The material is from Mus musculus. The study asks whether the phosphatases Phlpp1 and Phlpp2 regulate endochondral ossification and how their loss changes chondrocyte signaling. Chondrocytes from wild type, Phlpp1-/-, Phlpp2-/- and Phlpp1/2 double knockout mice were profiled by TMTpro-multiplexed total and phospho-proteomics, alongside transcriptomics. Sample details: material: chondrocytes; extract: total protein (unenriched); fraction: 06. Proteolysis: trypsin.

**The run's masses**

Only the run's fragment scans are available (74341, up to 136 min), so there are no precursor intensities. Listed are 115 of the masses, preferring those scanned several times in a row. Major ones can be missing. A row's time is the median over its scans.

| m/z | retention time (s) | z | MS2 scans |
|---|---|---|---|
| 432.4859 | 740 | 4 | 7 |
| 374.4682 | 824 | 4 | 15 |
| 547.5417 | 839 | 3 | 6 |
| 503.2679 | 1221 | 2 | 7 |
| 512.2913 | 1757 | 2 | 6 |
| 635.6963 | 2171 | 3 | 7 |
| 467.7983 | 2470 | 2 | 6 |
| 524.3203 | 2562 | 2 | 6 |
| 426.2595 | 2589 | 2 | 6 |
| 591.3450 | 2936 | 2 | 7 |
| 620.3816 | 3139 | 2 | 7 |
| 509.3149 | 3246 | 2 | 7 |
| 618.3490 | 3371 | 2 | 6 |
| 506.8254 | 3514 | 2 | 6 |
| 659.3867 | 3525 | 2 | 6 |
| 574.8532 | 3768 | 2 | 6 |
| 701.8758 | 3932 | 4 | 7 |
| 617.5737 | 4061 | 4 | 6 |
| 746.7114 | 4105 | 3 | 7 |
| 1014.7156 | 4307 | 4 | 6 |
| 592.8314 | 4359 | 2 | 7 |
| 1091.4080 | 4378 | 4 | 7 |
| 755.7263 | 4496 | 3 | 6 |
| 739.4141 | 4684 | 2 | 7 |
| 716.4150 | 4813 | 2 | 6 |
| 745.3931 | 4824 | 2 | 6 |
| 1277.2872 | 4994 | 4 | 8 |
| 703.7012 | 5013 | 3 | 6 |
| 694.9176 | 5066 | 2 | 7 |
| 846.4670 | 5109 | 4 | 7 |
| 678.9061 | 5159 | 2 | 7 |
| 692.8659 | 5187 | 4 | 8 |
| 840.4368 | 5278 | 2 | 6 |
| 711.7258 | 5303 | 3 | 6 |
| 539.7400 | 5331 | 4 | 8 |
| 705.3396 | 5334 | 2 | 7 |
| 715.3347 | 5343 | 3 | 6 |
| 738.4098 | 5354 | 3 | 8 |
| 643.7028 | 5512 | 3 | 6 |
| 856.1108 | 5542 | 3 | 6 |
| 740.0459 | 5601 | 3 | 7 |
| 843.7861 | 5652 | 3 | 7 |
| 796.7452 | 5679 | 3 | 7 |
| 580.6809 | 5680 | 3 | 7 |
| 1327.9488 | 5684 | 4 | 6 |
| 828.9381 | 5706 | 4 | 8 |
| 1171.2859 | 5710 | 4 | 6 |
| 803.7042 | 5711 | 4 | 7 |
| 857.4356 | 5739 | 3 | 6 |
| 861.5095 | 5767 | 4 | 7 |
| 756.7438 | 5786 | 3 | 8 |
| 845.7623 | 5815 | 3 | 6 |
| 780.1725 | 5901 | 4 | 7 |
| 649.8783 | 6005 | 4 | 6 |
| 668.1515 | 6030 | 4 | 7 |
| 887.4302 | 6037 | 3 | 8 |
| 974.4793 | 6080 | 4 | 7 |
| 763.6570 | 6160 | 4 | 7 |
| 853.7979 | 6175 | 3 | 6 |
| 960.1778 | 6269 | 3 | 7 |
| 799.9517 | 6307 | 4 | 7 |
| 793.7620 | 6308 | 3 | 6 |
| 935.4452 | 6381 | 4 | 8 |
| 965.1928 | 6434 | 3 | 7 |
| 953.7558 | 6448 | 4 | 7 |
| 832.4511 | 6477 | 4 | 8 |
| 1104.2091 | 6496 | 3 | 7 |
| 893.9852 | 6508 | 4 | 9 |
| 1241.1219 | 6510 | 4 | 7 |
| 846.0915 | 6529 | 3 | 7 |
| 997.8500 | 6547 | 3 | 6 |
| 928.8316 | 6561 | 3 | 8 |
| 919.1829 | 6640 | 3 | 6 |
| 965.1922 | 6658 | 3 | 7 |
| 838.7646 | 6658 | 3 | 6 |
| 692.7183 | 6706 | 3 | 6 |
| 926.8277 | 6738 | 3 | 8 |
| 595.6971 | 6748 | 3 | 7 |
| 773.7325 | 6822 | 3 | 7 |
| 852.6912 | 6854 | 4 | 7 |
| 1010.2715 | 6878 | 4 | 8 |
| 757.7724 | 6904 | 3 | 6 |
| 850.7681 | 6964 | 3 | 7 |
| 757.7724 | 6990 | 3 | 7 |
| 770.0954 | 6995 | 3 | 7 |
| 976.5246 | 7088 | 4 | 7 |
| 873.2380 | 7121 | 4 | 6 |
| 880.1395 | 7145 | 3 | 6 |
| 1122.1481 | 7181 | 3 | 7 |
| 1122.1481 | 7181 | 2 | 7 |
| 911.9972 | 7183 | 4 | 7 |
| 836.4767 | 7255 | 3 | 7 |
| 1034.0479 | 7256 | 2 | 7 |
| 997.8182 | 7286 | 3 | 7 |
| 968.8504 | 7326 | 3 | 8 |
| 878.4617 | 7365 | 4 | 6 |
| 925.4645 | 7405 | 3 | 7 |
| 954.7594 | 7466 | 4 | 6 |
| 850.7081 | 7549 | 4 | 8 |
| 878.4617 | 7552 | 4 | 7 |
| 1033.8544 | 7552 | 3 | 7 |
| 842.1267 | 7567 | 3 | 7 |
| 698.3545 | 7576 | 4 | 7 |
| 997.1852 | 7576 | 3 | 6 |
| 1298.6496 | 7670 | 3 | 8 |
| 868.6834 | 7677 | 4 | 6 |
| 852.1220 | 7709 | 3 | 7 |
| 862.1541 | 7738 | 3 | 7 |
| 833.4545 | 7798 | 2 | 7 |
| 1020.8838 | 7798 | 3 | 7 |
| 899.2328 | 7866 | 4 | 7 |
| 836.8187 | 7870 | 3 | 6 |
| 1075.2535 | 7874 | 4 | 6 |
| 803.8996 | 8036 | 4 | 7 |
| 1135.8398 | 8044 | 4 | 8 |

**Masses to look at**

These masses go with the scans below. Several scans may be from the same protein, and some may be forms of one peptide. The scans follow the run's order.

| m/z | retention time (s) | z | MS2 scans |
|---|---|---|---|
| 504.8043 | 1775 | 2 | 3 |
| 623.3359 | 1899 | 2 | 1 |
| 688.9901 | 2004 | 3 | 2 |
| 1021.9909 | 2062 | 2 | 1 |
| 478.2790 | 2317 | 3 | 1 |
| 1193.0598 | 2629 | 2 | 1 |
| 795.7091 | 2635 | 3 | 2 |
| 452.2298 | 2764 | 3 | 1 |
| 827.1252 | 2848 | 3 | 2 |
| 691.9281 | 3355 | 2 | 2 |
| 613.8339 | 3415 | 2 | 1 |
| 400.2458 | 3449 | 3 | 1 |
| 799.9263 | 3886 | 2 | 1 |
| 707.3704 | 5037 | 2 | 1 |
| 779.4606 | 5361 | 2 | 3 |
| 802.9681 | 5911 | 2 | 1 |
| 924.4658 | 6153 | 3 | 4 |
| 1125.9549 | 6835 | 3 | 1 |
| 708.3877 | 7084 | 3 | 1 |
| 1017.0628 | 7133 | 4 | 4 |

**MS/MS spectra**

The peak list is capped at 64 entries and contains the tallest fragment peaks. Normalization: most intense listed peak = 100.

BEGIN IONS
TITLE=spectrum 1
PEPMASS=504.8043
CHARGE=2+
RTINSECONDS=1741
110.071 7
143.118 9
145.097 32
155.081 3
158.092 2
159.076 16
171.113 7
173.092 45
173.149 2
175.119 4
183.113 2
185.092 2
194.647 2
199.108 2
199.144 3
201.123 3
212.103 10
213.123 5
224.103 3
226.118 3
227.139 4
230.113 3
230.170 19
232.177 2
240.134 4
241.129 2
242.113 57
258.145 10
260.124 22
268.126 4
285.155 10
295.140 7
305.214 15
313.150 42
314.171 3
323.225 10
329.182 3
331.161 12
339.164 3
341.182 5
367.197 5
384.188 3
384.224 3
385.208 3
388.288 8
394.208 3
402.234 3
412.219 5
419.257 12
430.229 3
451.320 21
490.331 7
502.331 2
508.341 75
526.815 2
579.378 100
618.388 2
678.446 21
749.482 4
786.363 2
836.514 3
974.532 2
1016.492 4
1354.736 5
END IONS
Explained peaks:
  451.320 y1 +K[TMTpro]
  508.341 y2 +G
  579.378 y3 +A
  678.446 y4 +V
  749.482 y5 +A
  836.514 y6 +S
  173.092 b2 +TA
  260.124 b3 +S
  331.161 b4 +A
  430.229 b5 +V
  490.331 y2-H2O
  155.081 b2-H2O
  242.113 b3-H2O
  313.150 b4-H2O
  412.219 b5-H2O
  145.097 a2
  402.234 a5
  143.118 int AV-CO
  159.076 int AS
  171.113 int AV
  212.103 int ASA-H2O
  230.113 int ASA
  240.134 int SAV-H2O
  258.145 int SAV
  329.182 int ASAV
  305.214 whole tag
ID: TASAVAGK[TMTpro]
Conf.: 99%
Source protein: 26S proteasome non-ATPase regulatory subunit 1 (Psmd1, Q3TXS7)

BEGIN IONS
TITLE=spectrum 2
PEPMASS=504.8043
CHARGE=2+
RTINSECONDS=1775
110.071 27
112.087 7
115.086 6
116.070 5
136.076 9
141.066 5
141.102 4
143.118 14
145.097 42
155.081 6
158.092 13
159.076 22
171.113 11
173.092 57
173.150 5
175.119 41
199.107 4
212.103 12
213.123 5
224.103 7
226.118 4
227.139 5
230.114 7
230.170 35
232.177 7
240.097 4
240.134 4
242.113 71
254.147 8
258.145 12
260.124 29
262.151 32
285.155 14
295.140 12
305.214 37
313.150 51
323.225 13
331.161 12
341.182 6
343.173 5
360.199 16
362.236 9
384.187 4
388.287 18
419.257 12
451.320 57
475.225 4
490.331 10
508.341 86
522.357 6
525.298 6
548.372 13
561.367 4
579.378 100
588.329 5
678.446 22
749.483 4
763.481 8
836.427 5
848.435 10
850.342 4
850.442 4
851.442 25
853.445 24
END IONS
Same precursor as scan 1. Shared peaks include scan 1's b2, b3, b4, y1, y2, y3, y4 and y5.
Explained peaks:
  451.320 y1 +K[TMTpro]
  508.341 y2 +G
  579.378 y3 +A
  678.446 y4 +V
  749.483 y5 +A
  173.092 b2 +TA
  260.124 b3 +S
  331.161 b4 +A
  490.331 y2-H2O
  561.367 y3-H2O
  155.081 b2-H2O
  242.113 b3-H2O
  313.150 b4-H2O
  145.097 a2
  141.066 int AS-H2O
  143.118 int AV-CO
  159.076 int AS
  171.113 int AV
  212.103 int ASA-H2O
  230.114 int ASA
  240.134 int SAV-H2O
  258.145 int SAV
  305.214 whole tag
ID: TASAVAGK[TMTpro]
Conf.: 99%
Source protein: 26S proteasome non-ATPase regulatory subunit 1 (Psmd1, Q3TXS7)

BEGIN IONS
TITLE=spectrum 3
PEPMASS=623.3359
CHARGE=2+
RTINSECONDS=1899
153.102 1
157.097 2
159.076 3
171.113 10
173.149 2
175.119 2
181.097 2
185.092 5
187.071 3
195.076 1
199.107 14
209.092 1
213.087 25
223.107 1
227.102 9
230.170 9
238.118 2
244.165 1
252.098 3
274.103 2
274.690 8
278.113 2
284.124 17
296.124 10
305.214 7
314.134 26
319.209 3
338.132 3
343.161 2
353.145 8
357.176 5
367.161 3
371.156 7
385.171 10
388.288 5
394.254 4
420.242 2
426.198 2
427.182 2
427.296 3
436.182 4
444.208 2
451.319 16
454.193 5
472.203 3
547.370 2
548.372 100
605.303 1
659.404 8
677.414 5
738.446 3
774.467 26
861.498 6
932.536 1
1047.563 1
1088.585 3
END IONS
Explained peaks:
  451.319 y1 +K[TMTpro]
  548.372 y2 +P
  677.414 y3 +E
  774.467 y4 +P
  861.498 y5 +S
  932.536 y6 +A
  1047.563 y7 +D
  199.107 b2 +TP
  314.134 b3 +D
  385.171 b4 +A
  472.203 b5 +S
  659.404 y3-H2O
  181.097 b2-H2O
  296.124 b3-H2O
  367.161 b4-H2O
  454.193 b5-H2O
  171.113 a2
  357.176 a4
  444.208 a5
  157.097 int SP-CO
  159.076 int AS
  185.092 int SP
  187.071 int DA
  209.092 int PE-H2O
  213.087 int PD
  227.102 int PE
  274.103 int DAS
  284.124 int PDA
  371.156 int PDAS
  305.214 whole tag
ID: TPDASPEPK[TMTpro]
Conf.: 99%
Source protein: 26S proteasome non-ATPase regulatory subunit 1 (Psmd1, Q3TXS7)

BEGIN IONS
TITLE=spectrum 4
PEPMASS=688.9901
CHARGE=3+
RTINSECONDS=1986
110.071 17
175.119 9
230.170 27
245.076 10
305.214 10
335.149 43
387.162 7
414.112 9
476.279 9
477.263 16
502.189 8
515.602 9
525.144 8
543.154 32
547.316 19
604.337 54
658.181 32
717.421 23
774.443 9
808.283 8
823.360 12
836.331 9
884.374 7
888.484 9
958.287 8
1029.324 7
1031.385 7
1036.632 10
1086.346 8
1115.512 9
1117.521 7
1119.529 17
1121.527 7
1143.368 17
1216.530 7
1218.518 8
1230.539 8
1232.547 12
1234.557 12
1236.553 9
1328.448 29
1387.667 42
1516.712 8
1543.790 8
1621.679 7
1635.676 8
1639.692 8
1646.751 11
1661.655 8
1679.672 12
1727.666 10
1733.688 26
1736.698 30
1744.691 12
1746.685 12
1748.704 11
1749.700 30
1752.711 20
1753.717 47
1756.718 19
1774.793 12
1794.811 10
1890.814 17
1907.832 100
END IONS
Explained peaks:
  414.112 y3 +EE[Cation:Na]D
  543.154 y4 +E
  658.181 y5 +D
  958.287 y9
  1029.324 y10 +A
  1086.346 y11 +G
  1143.368 y12 +G
  1328.448 y14 +GQ
  1036.632 b5
  525.144 y4-H2O
  305.214 whole tag
ID: [TMTpro]-K[TMTpro]GQGGAGAGDDEEED with a sodium ion in place of a proton (+21.982 Da); the site is not settled
Conf.: 90%
Source protein: Small ribosomal subunit protein uS4 (Rps9, Q6ZWN5)

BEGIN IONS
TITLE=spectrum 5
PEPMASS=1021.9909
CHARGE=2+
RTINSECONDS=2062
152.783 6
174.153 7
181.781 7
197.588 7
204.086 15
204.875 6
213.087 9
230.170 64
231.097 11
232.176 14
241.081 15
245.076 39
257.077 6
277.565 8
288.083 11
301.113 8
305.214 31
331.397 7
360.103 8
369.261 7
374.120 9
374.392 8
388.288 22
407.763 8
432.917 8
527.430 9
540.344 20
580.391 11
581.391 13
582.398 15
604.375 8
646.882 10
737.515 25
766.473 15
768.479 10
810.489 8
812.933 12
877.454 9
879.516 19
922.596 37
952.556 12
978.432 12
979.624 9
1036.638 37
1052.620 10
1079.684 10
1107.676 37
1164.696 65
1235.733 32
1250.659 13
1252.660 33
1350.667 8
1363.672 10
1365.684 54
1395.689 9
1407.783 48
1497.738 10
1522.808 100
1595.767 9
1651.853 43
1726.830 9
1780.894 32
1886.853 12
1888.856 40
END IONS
Explained peaks:
  737.515 b1 +[TMTpro]-K[TMTpro]
  922.596 b3 +GQ
  979.624 b4 +G
  1036.638 b5 +G
  1107.676 b6 +A
  1164.696 b7 +G
  1235.733 b8 +A
  646.882 b9++ +G
  1407.783 b10 +D
  1522.808 b11 +D
  1651.853 b12 +E
  1780.894 b13 +E
  245.076 y2-H2O
  374.120 y3-H2O
  1079.684 a6
  288.083 int GDD
  301.113 int GAGD
  360.103 int DDE
  305.214 whole tag
ID: [TMTpro]-K[TMTpro]GQGGAGAGDDEEED
Conf.: 99%
Source protein: Small ribosomal subunit protein uS4 (Rps9, Q6ZWN5)

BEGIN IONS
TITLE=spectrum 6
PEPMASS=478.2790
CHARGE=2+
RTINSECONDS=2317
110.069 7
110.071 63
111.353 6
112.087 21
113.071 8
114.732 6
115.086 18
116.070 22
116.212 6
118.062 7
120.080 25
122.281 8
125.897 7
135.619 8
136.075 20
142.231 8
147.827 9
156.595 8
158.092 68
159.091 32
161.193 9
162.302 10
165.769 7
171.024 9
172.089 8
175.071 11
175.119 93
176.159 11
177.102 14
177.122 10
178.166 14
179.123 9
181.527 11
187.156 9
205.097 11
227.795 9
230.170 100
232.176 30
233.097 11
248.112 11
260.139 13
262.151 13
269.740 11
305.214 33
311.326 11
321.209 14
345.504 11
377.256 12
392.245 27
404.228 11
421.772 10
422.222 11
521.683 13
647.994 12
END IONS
Explained peaks: -
ID: not identified

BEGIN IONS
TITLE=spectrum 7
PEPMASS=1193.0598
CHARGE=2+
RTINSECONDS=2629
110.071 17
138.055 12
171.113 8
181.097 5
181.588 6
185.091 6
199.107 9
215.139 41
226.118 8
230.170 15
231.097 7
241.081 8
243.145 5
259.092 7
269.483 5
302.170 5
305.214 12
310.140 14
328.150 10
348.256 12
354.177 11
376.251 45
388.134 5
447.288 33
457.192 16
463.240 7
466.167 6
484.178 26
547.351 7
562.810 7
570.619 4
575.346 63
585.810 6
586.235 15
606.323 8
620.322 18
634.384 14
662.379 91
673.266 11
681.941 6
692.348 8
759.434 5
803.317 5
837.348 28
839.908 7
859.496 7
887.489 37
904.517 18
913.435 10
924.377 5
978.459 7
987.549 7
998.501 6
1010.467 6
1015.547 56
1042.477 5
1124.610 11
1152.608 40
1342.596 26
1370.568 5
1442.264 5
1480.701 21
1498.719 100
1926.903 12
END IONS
Explained peaks:
  215.139 y2 +PV
  302.170 y3 +S
  1370.568 y13
  376.251 b1 +[TMTpro]-A
  447.288 b2 +A
  575.346 b3 +Q
  662.379 b4 +S
  759.434 b5 +P
  887.489 b6 +Q
  1015.547 b7 +Q
  1152.608 b8 +H
  692.348 b11++ +SSG
  1498.719 b12 +D
  913.435 b15++ +PTE
  1042.477 b17++ +EE
  1480.701 b12-H2O
  839.908 b14-H2O++
  348.256 a1
  547.351 a3
  634.384 a4
  859.496 a6
  987.549 a7
  1124.610 a8
  171.113 int PT-CO
  181.097 int PT-H2O
  185.091 int SP
  199.107 int PT
  226.118 int PQ
  231.097 int TE
  241.081 int EE-H2O
  259.092 int EE
  310.140 int PTE-H2O
  328.150 int PTE
  354.177 int PQQ
  388.134 int EEE
  457.192 int PTEE
  586.235 int PTEEE
  673.266 int PTEEES
  110.071 imm H
  305.214 whole tag
ID: [TMTpro]-AAQSPQQHSSGDPTEEESPV
Conf.: 99%
Source protein: Monocarboxylate transporter 1 (Slc16a1, P53986)

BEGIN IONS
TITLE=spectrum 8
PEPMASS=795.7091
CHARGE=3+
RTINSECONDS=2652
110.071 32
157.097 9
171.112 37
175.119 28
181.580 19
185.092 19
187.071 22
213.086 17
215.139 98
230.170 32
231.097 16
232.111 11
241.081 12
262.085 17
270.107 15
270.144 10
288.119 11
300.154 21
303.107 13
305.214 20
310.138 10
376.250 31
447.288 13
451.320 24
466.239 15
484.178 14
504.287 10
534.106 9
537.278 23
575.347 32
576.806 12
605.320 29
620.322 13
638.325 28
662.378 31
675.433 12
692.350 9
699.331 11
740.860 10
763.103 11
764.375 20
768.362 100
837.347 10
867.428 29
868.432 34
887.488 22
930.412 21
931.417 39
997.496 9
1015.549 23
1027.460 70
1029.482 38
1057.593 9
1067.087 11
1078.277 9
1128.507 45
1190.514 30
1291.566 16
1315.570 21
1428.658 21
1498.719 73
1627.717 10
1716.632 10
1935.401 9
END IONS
The same neutral mass as scan 7, at another charge and at about the same time. Shared peaks include scan 7's b2, b3, b4, b6, b7, b11++, b12 and y2.
Explained peaks:
  215.139 y2 +PV
  376.250 b1 +[TMTpro]-A
  447.288 b2 +A
  575.347 b3 +Q
  662.378 b4 +S
  887.488 b6 +PQ
  1015.549 b7 +Q
  576.806 b8++ +H
  620.322 b9++ +S
  692.350 b11++ +SG
  1498.719 b12 +D
  740.860 b12-H2O++
  270.107 int GDP
  110.071 imm H
  305.214 whole tag
ID: [TMTpro]-AAQSPQQHSSGDPTEEESPV
Conf.: 99%
Source protein: Monocarboxylate transporter 1 (Slc16a1, P53986)

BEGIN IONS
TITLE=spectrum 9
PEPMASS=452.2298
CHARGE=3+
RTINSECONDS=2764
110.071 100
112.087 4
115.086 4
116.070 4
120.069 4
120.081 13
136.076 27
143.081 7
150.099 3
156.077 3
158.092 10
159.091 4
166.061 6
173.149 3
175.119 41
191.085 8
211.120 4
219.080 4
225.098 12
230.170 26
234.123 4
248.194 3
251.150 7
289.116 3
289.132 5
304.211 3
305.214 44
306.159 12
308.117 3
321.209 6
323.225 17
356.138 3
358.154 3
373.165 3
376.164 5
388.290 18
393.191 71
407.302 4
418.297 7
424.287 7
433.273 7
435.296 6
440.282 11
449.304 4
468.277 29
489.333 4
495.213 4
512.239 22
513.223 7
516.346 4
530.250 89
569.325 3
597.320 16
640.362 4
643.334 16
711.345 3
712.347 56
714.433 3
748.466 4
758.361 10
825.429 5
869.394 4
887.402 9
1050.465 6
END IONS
Explained peaks:
  175.119 y1 +R
  306.159 y2 +M
  393.191 y3 +S
  530.250 y4 +H
  643.334 y5 +I
  758.361 y6 +D
  887.402 y7 +E
  468.277 b1 +[TMTpro]-Y
  597.320 b2 +E
  712.347 b3 +D
  825.429 b4 +I
  158.092 y1-NH3
  289.132 y2-NH3
  376.164 y3-NH3
  512.239 y4-H2O
  513.223 y4-NH3
  869.394 y7-H2O
  440.282 a1
  569.325 a2
  191.085 int SM-CO
  219.080 int SM
  225.098 int HS
  251.150 int IH
  356.138 int HSM
  110.071 imm H
  112.087 imm R-NH3
  136.076 imm Y
  305.214 whole tag
ID: [TMTpro]-YEDIHSMR
Conf.: 99%
Source protein: TBC1 domain family member 8B (Tbc1d8b, A3KGB4)

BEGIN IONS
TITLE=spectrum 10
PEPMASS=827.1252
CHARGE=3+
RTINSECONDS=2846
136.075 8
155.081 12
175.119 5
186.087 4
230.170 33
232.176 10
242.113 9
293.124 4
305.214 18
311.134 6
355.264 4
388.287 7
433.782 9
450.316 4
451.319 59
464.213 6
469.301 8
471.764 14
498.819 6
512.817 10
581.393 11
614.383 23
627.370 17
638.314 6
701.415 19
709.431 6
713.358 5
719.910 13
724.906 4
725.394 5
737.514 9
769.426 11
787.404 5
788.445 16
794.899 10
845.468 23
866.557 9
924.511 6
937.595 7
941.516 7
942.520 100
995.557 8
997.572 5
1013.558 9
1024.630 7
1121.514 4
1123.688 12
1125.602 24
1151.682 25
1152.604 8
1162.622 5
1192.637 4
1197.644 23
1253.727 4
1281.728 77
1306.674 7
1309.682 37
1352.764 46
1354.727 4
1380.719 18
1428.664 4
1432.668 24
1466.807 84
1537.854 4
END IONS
Explained peaks:
  451.319 y1 +K[TMTpro]
  614.383 y2 +Y
  701.415 y3 +S
  788.445 y4 +S
  845.468 y5 +G
  942.520 y6 +P
  471.764 y6++
  1013.558 y7 +A
  737.514 b1 +[TMTpro]-K[TMTpro]
  866.557 b2 +E
  433.782 b2++
  937.595 b3 +A
  469.301 b3++
  1024.630 b4 +S
  512.817 b4++
  1281.728 b6 +QE
  1352.764 b7 +A
  1466.807 b8 +N
  1537.854 b9 +A
  769.426 b9++
  924.511 y6-H2O
  724.906 b8-H2O++
  725.394 b8-NH3++
  1253.727 a6
  155.081 int PG
  186.087 int AN
  242.113 int PGS
  136.075 imm Y
  305.214 whole tag
ID: [TMTpro]-K[TMTpro]EASQEANAPGSSYK[TMTpro]
Conf.: 99%
Source protein: Probable RNA-binding protein 19 (Rbm19, Q8R3C6)

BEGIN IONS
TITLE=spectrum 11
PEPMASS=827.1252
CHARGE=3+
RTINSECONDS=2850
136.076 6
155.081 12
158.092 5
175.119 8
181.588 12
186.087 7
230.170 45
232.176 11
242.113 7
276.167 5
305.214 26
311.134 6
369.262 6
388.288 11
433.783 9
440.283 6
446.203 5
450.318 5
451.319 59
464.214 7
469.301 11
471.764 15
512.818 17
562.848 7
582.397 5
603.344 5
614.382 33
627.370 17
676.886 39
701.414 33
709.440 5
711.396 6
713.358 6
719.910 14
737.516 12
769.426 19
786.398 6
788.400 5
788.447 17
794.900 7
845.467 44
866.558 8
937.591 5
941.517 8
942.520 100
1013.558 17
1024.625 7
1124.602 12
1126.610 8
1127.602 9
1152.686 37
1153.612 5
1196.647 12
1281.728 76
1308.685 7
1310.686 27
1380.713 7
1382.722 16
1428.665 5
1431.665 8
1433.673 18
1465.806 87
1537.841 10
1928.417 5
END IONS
Same precursor as scan 10 and at about the same time. Shared peaks include scan 10's y1, y2, y3, y4, y5, y6, y6++ and y7.
Explained peaks:
  451.319 y1 +K[TMTpro]
  614.382 y2 +Y
  701.414 y3 +S
  788.447 y4 +S
  845.467 y5 +G
  942.520 y6 +P
  471.764 y6++
  1013.558 y7 +A
  1127.602 y8 +N
  737.516 b1 +[TMTpro]-K[TMTpro]
  369.262 b1++
  866.558 b2 +E
  433.783 b2++
  937.591 b3 +A
  469.301 b3++
  1024.625 b4 +S
  512.818 b4++
  1152.686 b5 +Q
  1281.728 b6 +E
  676.886 b7++ +A
  1537.841 b9 +NA
  769.426 b9++
  155.081 int PG
  158.092 int AN-CO
  186.087 int AN
  242.113 int PGS
  136.076 imm Y
  305.214 whole tag
ID: [TMTpro]-K[TMTpro]EASQEANAPGSSYK[TMTpro]
Conf.: 99%
Source protein: Probable RNA-binding protein 19 (Rbm19, Q8R3C6)

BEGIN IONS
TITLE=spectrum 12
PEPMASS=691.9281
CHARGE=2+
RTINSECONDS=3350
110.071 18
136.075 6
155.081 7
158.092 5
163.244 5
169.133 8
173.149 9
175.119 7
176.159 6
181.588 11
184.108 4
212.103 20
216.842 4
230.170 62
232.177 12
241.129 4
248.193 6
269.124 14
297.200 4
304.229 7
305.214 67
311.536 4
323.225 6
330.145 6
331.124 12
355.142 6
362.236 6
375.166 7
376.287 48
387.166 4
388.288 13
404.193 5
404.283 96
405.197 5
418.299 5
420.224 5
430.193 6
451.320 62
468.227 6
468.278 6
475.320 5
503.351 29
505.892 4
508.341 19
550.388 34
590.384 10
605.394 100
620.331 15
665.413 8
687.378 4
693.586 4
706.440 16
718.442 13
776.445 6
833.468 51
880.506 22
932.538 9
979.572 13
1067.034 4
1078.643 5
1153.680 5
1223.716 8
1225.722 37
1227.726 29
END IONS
Explained peaks:
  451.320 y1 +K[TMTpro]
  550.388 y2 +V
  665.413 y3 +D
  880.506 y5 +SQ
  979.572 y6 +V
  404.283 b1 +[TMTpro]-V
  503.351 b2 +V
  590.384 b3 +S
  718.442 b4 +Q
  833.468 b5 +D
  932.538 b6 +V
  776.445 y4-NH3
  376.287 a1
  331.124 int SQD
  430.193 int VSQD
  305.214 whole tag
ID: [TMTpro]-VVSQDVK[TMTpro]
Conf.: 99%
Source protein: TBC1 domain family member 8B (Tbc1d8b, A3KGB4)

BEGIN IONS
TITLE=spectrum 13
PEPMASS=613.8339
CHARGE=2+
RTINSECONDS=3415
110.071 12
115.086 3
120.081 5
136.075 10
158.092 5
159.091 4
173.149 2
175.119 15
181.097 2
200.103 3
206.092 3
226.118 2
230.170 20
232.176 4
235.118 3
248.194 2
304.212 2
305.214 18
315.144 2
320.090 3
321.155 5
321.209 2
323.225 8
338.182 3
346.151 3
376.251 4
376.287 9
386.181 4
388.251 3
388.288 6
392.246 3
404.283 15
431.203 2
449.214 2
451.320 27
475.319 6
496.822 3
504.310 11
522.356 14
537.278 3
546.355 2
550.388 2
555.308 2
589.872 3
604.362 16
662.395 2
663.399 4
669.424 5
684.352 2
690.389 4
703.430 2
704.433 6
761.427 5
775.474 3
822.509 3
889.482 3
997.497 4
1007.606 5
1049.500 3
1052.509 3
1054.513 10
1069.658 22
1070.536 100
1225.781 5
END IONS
Explained peaks:
  175.119 y1 +R
  338.182 y2 +Y
  537.278 y4 +AQ
  376.251 b1 +[TMTpro]-A
  504.310 b2 +Q
  690.389 b3 +W
  761.427 b4 +A
  889.482 b5 +Q
  158.092 y1-NH3
  321.155 y2-NH3
  449.214 y3-NH3
  662.395 a3
  136.075 imm Y
  159.091 imm W
  305.214 whole tag
ID: [TMTpro]-AQWAQYR
Conf.: 99%
Source protein: Rab GTPase-binding effector protein 1 (Rabep1, O35551)

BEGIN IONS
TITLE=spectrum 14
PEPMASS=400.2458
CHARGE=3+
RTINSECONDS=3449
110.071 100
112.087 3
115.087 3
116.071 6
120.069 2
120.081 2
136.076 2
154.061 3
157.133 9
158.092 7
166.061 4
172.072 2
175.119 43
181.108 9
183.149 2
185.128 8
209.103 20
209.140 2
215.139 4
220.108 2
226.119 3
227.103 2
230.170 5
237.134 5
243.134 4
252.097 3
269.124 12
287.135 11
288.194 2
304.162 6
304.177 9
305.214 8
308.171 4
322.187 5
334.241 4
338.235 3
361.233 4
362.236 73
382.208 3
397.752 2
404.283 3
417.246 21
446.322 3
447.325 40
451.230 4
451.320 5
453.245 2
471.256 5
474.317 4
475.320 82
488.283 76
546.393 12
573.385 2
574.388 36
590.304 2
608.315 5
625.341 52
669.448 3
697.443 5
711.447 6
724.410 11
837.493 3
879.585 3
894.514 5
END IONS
Explained peaks:
  175.119 y1 +R
  304.162 y2 +E
  417.246 y3 +L
  488.283 y4 +A
  625.341 y5 +H
  724.410 y6 +V
  837.493 y7 +L
  362.236 b1 +[TMTpro]-G
  475.320 b2 +L
  574.388 b3 +V
  711.447 b4 +H
  158.092 y1-NH3
  287.135 y2-NH3
  471.256 y4-NH3
  608.315 y5-NH3
  334.241 a1
  447.325 a2
  546.393 a3
  157.133 int AL-CO
  181.108 int HA-CO
  185.128 int AL
  209.103 int HA
  209.140 int VH-CO
  215.139 int LE-CO
  237.134 int VH
  243.134 int LE
  308.171 int VHA
  322.187 int HAL
  451.230 int HALE
  110.071 imm H
  112.087 imm R-NH3
  305.214 whole tag
ID: [TMTpro]-GLVHALER
Conf.: 99%
Source protein: Mitotic spindle assembly checkpoint protein MAD1 (Mad1l1, Q9WTX8)

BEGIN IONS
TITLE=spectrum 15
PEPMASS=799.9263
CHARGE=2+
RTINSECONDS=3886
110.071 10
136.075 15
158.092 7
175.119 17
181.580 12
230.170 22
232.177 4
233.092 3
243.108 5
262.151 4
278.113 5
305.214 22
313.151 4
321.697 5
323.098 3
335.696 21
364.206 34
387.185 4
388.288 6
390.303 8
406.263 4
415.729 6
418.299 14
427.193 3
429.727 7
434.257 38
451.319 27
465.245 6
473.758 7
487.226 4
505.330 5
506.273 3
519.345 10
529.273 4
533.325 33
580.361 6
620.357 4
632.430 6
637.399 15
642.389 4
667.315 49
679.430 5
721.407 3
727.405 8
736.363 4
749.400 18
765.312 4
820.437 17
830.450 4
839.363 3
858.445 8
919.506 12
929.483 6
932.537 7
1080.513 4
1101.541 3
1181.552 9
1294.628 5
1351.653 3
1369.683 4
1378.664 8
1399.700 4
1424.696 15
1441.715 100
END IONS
Explained peaks:
  175.119 y1 +R
  262.151 y2 +S
  667.315 y5 +YNQ
  839.363 y7 +GD
  1080.513 y9 +LQ
  1181.552 y10 +T
  418.299 b1 +[TMTpro]-L
  519.345 b2 +T
  632.430 b3 +L
  932.537 b6 +QGD
  158.092 y1-NH3
  487.226 y4-NH3
  765.312 y6-NH3
  390.303 a1
  136.075 imm Y
  305.214 whole tag
ID: [TMTpro]-LTLQGDYNQSR
Conf.: 99%
Source protein: Mitotic spindle assembly checkpoint protein MAD1 (Mad1l1, Q9WTX8)
Probably co-isolated: [TMTpro]-EVSEAVVEK[TMTpro] [z=2] - y1 451.319, b2 533.325, y2 580.361, b3 620.357, y3 679.430, b4 749.400, b5 820.437, b6 919.506

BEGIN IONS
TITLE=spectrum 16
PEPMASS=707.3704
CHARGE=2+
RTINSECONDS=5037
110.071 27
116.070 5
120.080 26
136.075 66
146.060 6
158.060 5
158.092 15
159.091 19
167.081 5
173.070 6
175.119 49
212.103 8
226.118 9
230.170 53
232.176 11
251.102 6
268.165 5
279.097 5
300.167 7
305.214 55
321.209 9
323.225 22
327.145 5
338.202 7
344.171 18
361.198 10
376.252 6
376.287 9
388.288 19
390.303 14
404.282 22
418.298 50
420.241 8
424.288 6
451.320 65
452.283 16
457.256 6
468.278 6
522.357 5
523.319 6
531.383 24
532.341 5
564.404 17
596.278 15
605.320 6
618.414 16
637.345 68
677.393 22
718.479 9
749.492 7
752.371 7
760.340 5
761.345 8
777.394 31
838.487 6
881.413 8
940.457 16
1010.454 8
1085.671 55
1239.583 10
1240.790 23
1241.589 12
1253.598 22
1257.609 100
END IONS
Explained peaks:
  175.119 y1 +R
  361.198 y2 +W
  637.345 y4 +YL
  752.371 y5 +D
  881.413 y6 +E
  1010.454 y7 +E
  404.282 b1 +[TMTpro]-V
  777.394 b4 +EED
  940.457 b5 +Y
  158.092 y1-NH3
  344.171 y2-NH3
  457.256 y3-NH3
  376.287 a1
  136.075 imm Y
  159.091 imm W
  305.214 whole tag
ID: [TMTpro]-VEEDYLWR
Conf.: 99%
Source protein: Zinc finger MYM-type protein 2 (Zmym2, Q9CU65)

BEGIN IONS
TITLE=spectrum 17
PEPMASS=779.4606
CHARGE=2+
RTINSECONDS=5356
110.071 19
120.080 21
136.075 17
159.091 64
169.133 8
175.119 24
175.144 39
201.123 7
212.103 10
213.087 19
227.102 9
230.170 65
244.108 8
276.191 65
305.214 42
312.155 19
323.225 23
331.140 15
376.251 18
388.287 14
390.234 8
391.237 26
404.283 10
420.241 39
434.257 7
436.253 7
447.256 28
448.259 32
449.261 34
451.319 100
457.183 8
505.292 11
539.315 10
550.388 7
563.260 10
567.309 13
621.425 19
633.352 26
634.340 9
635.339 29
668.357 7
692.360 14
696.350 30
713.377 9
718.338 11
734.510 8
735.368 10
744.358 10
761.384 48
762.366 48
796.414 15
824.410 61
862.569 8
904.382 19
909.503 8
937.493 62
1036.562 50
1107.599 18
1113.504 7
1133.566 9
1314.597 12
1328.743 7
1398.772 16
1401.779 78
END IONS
Explained peaks:
  451.319 y1 +K[TMTpro]
  621.425 y3 +VA
  734.510 y4 +L
  862.569 y5 +Q
  420.241 b1 +[TMTpro]-D
  567.309 b2 +F
  696.350 b3 +E
  824.410 b4 +Q
  937.493 b5 +L
  1036.562 b6 +V
  1107.599 b7 +A
  539.315 a2
  668.357 a3
  796.414 a4
  909.503 a5
  120.080 imm F
  305.214 whole tag
ID: [TMTpro]-DFEQLVAK[TMTpro]
Conf.: 99%
Source protein: TBC1 domain family member 8B (Tbc1d8b, A3KGB4)

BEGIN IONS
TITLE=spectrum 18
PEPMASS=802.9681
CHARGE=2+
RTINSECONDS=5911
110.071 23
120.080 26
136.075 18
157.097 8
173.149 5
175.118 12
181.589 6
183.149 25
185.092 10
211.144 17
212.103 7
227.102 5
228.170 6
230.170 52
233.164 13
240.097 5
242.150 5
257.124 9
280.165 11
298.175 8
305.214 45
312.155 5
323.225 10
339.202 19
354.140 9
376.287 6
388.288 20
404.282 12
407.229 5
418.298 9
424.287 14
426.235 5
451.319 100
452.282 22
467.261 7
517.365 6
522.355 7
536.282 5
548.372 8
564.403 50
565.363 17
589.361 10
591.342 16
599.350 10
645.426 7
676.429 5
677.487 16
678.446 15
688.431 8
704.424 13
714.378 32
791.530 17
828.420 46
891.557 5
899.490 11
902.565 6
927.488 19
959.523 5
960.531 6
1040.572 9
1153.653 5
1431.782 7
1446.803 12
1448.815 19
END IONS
Explained peaks:
  451.319 y1 +K[TMTpro]
  565.363 y2 +N
  678.446 y3 +I
  891.557 y5 +NV
  1153.653 y7 +FD
  452.282 b1 +[TMTpro]-F
  599.350 b2 +F
  714.378 b3 +D
  828.420 b4 +N
  927.488 b5 +V
  1040.572 b6 +I
  424.287 a1
  899.490 a5
  120.080 imm F
  305.214 whole tag
ID: [TMTpro]-FFDNVINK[TMTpro]
Conf.: 99%
Source protein: TBC1 domain family member 8B (Tbc1d8b, A3KGB4)

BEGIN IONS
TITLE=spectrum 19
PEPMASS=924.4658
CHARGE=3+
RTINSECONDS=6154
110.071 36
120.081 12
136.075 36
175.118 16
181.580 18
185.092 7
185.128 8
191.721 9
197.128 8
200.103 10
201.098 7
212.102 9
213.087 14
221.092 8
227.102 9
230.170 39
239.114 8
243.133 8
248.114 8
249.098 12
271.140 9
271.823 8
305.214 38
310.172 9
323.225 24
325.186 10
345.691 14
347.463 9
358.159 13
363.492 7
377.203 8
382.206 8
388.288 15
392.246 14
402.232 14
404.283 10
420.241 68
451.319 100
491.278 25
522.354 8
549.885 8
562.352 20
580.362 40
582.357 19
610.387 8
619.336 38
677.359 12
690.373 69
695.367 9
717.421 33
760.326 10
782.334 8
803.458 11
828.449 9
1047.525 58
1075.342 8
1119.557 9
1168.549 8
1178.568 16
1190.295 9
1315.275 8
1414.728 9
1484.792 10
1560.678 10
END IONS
Explained peaks:
  451.319 y1 +K[TMTpro]
  580.362 y2 +E
  717.421 y3 +H
  420.241 b1 +[TMTpro]-N[Deamidated]
  491.278 b2 +A
  619.336 b3 +Q
  690.373 b4 +A
  803.458 b5 +I
  1047.525 b7 +ED
  1178.568 b8 +M
  562.352 y2-H2O
  828.449 y4-NH3
  392.246 a1
  185.128 int AI
  200.103 int AQ
  221.092 int GY
  243.133 int IE
  271.140 int AQA
  358.159 int IED
  110.071 imm H
  136.075 imm Y
  305.214 whole tag
ID: [TMTpro]-N[Deamidated]AQAIEDMVGYAQETQHEK[TMTpro]
Conf.: 99%
Source protein: 26S proteasome non-ATPase regulatory subunit 1 (Psmd1, Q3TXS7)

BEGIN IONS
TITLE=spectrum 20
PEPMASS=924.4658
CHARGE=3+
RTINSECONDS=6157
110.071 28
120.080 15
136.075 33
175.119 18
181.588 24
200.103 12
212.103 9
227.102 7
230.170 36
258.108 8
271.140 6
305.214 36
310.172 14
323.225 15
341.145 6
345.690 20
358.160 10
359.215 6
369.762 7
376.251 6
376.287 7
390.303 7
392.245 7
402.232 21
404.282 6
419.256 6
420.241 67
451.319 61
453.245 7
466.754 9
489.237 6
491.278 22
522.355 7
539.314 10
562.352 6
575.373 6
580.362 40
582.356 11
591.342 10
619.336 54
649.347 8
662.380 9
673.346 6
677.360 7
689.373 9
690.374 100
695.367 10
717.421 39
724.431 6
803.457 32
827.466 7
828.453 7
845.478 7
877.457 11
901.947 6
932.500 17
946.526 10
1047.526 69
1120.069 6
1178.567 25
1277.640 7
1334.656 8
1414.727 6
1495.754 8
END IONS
The same precursor as scan 19 and at about the same time. The peaks in common include that scan's b3, b4, b5, b7, b8, y1, y2 and y3.
Explained peaks:
  451.319 y1 +K[TMTpro]
  580.362 y2 +E
  717.421 y3 +H
  359.215 y3++
  845.478 y4 +Q
  946.526 y5 +T
  420.241 b1 +[TMTpro]-N[Deamidated]
  491.278 b2 +A
  619.336 b3 +Q
  690.374 b4 +A
  803.457 b5 +I
  932.500 b6 +E
  1047.526 b7 +D
  1178.567 b8 +M
  1277.640 b9 +V
  1334.656 b10 +G
  562.352 y2-H2O
  827.466 y4-H2O
  828.453 y4-NH3
  673.346 b4-NH3
  392.245 a1
  591.342 a3
  662.380 a4
  200.103 int AQ
  258.108 int QE
  271.140 int AQA
  358.160 int IED
  110.071 imm H
  136.075 imm Y
  305.214 whole tag
ID: [TMTpro]-N[Deamidated]AQAIEDMVGYAQETQHEK[TMTpro]
Conf.: 98%
Source protein: 26S proteasome non-ATPase regulatory subunit 1 (Psmd1, Q3TXS7)

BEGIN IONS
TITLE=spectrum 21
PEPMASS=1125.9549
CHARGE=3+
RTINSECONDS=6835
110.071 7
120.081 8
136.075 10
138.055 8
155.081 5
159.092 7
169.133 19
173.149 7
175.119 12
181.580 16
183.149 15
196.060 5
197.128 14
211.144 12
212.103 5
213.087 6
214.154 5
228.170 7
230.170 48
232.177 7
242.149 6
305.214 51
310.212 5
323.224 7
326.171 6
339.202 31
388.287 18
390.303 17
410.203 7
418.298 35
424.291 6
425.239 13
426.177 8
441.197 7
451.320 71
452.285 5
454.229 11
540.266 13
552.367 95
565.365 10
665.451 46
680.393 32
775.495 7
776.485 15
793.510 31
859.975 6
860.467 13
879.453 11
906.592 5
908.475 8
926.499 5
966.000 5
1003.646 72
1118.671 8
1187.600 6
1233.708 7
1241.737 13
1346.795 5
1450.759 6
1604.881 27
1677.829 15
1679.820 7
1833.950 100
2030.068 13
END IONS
Explained peaks:
  451.320 y1 +K[TMTpro]
  552.367 y2 +T
  665.451 y3 +I
  793.510 y4 +Q
  906.592 y5 +L
  1003.646 y6 +P
  1118.671 y7 +D
  1233.708 y8 +D
  1346.795 y9 +L
  418.298 b1 +[TMTpro]-L
  565.365 b2 +F
  680.393 b3 +D
  1241.737 b5 +K[TMTpro]E
  1604.881 b8 +TFD
  1833.950 b10 +ND
  966.000 b11++ +P
  2030.068 b12 +V
  775.495 y4-H2O
  776.485 y4-NH3
  908.475 b10-H2O++
  390.303 a1
  169.133 int PV-CO
  183.149 int PL-CO
  197.128 int PV
  211.144 int PL
  213.087 int DP
  214.154 int LQ-CO
  242.149 int LQ
  310.212 int PVL
  326.171 int DPL
  339.202 int PLQ
  425.239 int DPVL
  441.197 int LDDP
  452.285 int PLQI
  454.229 int DPLQ
  540.266 int PVLDD
  120.081 imm F
  305.214 whole tag
ID: [TMTpro]-LFDK[TMTpro]ETFDNDPVLDDPLQITK[TMTpro]
Conf.: 99%
Source protein: TBC1 domain family member 8B (Tbc1d8b, A3KGB4)

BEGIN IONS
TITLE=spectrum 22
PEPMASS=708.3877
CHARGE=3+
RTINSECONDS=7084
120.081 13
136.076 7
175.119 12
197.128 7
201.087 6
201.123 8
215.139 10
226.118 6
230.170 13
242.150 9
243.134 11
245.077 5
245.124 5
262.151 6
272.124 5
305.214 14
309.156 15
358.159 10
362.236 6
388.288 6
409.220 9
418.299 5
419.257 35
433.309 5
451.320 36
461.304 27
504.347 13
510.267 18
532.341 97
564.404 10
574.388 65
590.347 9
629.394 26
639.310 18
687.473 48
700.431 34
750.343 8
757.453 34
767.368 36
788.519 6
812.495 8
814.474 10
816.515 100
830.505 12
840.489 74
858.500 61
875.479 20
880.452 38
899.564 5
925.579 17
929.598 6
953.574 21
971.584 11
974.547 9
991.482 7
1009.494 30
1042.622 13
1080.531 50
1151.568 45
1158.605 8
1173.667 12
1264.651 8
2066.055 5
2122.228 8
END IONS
Explained peaks:
  175.119 y1 +R
  262.151 y2 +S
  409.220 y3 +F
  510.267 y4 +T
  639.310 y5 +E
  767.368 y6 +Q
  880.452 y7 +I
  1009.494 y8 +E
  1080.531 y9 +A
  1151.568 y10 +A
  1264.651 y11 +L
  419.257 b1 +[TMTpro]-N
  532.341 b2 +L
  629.394 b3 +P
  700.431 b4 +A
  757.453 b5 +G
  858.500 b6 +T
  971.584 b7 +L
  1042.622 b8 +A
  245.124 y2-NH3
  750.343 y6-NH3
  991.482 y8-H2O
  840.489 b6-H2O
  953.574 b7-H2O
  504.347 a2
  830.505 a6
  197.128 int TL-H2O
  201.087 int AE
  215.139 int TL
  226.118 int PAG
  242.150 int IQ
  243.134 int EI
  272.124 int AAE
  120.081 imm F
  305.214 whole tag
ID: [TMTpro]-NLPAGTLAAEIQETFSR with an M+1 precursor
Conf.: 99%
Source protein: Probable RNA-binding protein 19 (Rbm19, Q8R3C6)

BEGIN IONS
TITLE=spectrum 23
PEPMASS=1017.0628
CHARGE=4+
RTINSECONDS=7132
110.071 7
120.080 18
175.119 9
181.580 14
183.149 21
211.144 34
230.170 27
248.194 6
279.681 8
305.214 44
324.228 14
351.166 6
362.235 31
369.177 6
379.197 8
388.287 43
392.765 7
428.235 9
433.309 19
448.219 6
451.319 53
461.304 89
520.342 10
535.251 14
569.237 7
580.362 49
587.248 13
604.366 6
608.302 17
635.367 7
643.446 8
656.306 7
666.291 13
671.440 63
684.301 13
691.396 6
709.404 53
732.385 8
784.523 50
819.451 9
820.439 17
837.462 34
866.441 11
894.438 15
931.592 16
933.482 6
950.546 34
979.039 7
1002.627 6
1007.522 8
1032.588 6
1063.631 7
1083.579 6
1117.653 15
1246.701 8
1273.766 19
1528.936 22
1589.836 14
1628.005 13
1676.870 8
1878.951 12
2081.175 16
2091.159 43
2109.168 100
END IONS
Explained peaks:
  451.319 y1 +K[TMTpro]
  580.362 y2 +E
  709.404 y3 +E
  837.462 y4 +Q
  950.546 y5 +L
  1063.631 y6 +I
  1273.766 y8 +PL
  979.039 y15++
  362.235 b1 +[TMTpro]-G
  461.304 b2 +V
  671.440 b4 +PI
  784.523 b5 +I
  931.592 b6 +F
  1002.627 b7 +A
  1117.653 b8 +D
  1246.701 b9 +E
  1589.836 b12 +LDD
  1676.870 b13 +S
  2109.168 b14 +K[TMTpro]
  691.396 y3-H2O
  819.451 y4-H2O
  820.439 y4-NH3
  2091.159 b14-H2O
  433.309 a2
  643.446 a4
  2081.175 a14
  183.149 int PI-CO
  211.144 int PI
  324.228 int PII
  369.177 int PPSS
  379.197 int PPPS
  520.342 int SK[TMTpro]
  587.248 int PPSSSM
  635.367 int DSK[TMTpro]
  120.080 imm F
  305.214 whole tag
ID: [TMTpro]-GVPIIFADELDDSK[TMTpro]PPPSSSMPLILQEEK[TMTpro]
Conf.: 99%
Source protein: Dystroglycan 1 (Dag1, Q62165)

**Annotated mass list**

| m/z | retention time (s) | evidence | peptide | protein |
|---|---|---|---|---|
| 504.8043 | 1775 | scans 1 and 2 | TASAVAGK[TMTpro] | Psmd1 |
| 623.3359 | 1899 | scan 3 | TPDASPEPK[TMTpro] | Psmd1 |
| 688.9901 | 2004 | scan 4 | [TMTpro]-K[TMTpro]GQGGAGAGDDEEED plus a sodium ion in place of a proton (+21.982 Da), site not determined | Rps9 |
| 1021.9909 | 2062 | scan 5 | [TMTpro]-K[TMTpro]GQGGAGAGDDEEED | Rps9 |
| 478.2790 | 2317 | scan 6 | not assigned | - |
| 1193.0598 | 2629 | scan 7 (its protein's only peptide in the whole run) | [TMTpro]-AAQSPQQHSSGDPTEEESPV | Slc16a1 (rests on one peptide) |
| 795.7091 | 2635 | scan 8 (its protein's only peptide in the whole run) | [TMTpro]-AAQSPQQHSSGDPTEEESPV | Slc16a1 (rests on one peptide) |
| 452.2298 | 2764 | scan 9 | [TMTpro]-YEDIHSMR | Tbc1d8b |
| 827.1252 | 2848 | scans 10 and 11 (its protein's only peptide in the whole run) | [TMTpro]-K[TMTpro]EASQEANAPGSSYK[TMTpro] | Rbm19 (rests on one peptide) |
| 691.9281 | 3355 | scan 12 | [TMTpro]-VVSQDVK[TMTpro] | Tbc1d8b |
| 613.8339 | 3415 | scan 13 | [TMTpro]-AQWAQYR | Rabep1 |
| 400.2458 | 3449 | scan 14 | [TMTpro]-GLVHALER | Mad1l1 |
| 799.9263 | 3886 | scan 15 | [TMTpro]-LTLQGDYNQSR | Mad1l1 |
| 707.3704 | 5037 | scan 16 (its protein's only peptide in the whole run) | [TMTpro]-VEEDYLWR | Zmym2 (rests on one peptide) |
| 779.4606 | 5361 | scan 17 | [TMTpro]-DFEQLVAK[TMTpro] | Tbc1d8b |
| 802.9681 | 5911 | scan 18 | [TMTpro]-FFDNVINK[TMTpro] | Tbc1d8b |
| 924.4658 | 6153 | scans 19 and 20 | [TMTpro]-N[Deamidated]AQAIEDMVGYAQETQHEK[TMTpro] | Psmd1 |
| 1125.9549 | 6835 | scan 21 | [TMTpro]-LFDK[TMTpro]ETFDNDPVLDDPLQITK[TMTpro] | Tbc1d8b |
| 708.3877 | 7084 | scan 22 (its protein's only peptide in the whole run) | [TMTpro]-NLPAGTLAAEIQETFSR with an M+1 precursor | Rbm19 (rests on one peptide) |
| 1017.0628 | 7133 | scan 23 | [TMTpro]-GVPIIFADELDDSK[TMTpro]PPPSSSMPLILQEEK[TMTpro] | Dag1 |

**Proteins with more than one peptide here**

- Scans 1, 2, 3, 19 and 20: 3 peptides of 26S proteasome non-ATPase regulatory subunit 1 (Psmd1, Q3TXS7). These scans cover residues 303-319 and 525-543 of its 953 residues.
- Scans 9, 12, 17, 18 and 21: 5 peptides of TBC1 domain family member 8B (Tbc1d8b, A3KGB4). These scans cover residues 255-275, 376-383, 708-715, 757-764 and 786-792 of its 1114 residues.
- Scans 10, 11 and 22: 2 peptides of Probable RNA-binding protein 19 (Rbm19, Q8R3C6). These scans cover residues 480-494 and 590-606 of its 952 residues.
- Scans 14 and 15: 2 peptides of Mitotic spindle assembly checkpoint protein MAD1 (Mad1l1, Q9WTX8). These scans cover residues 529-539 and 573-580 of its 717 residues.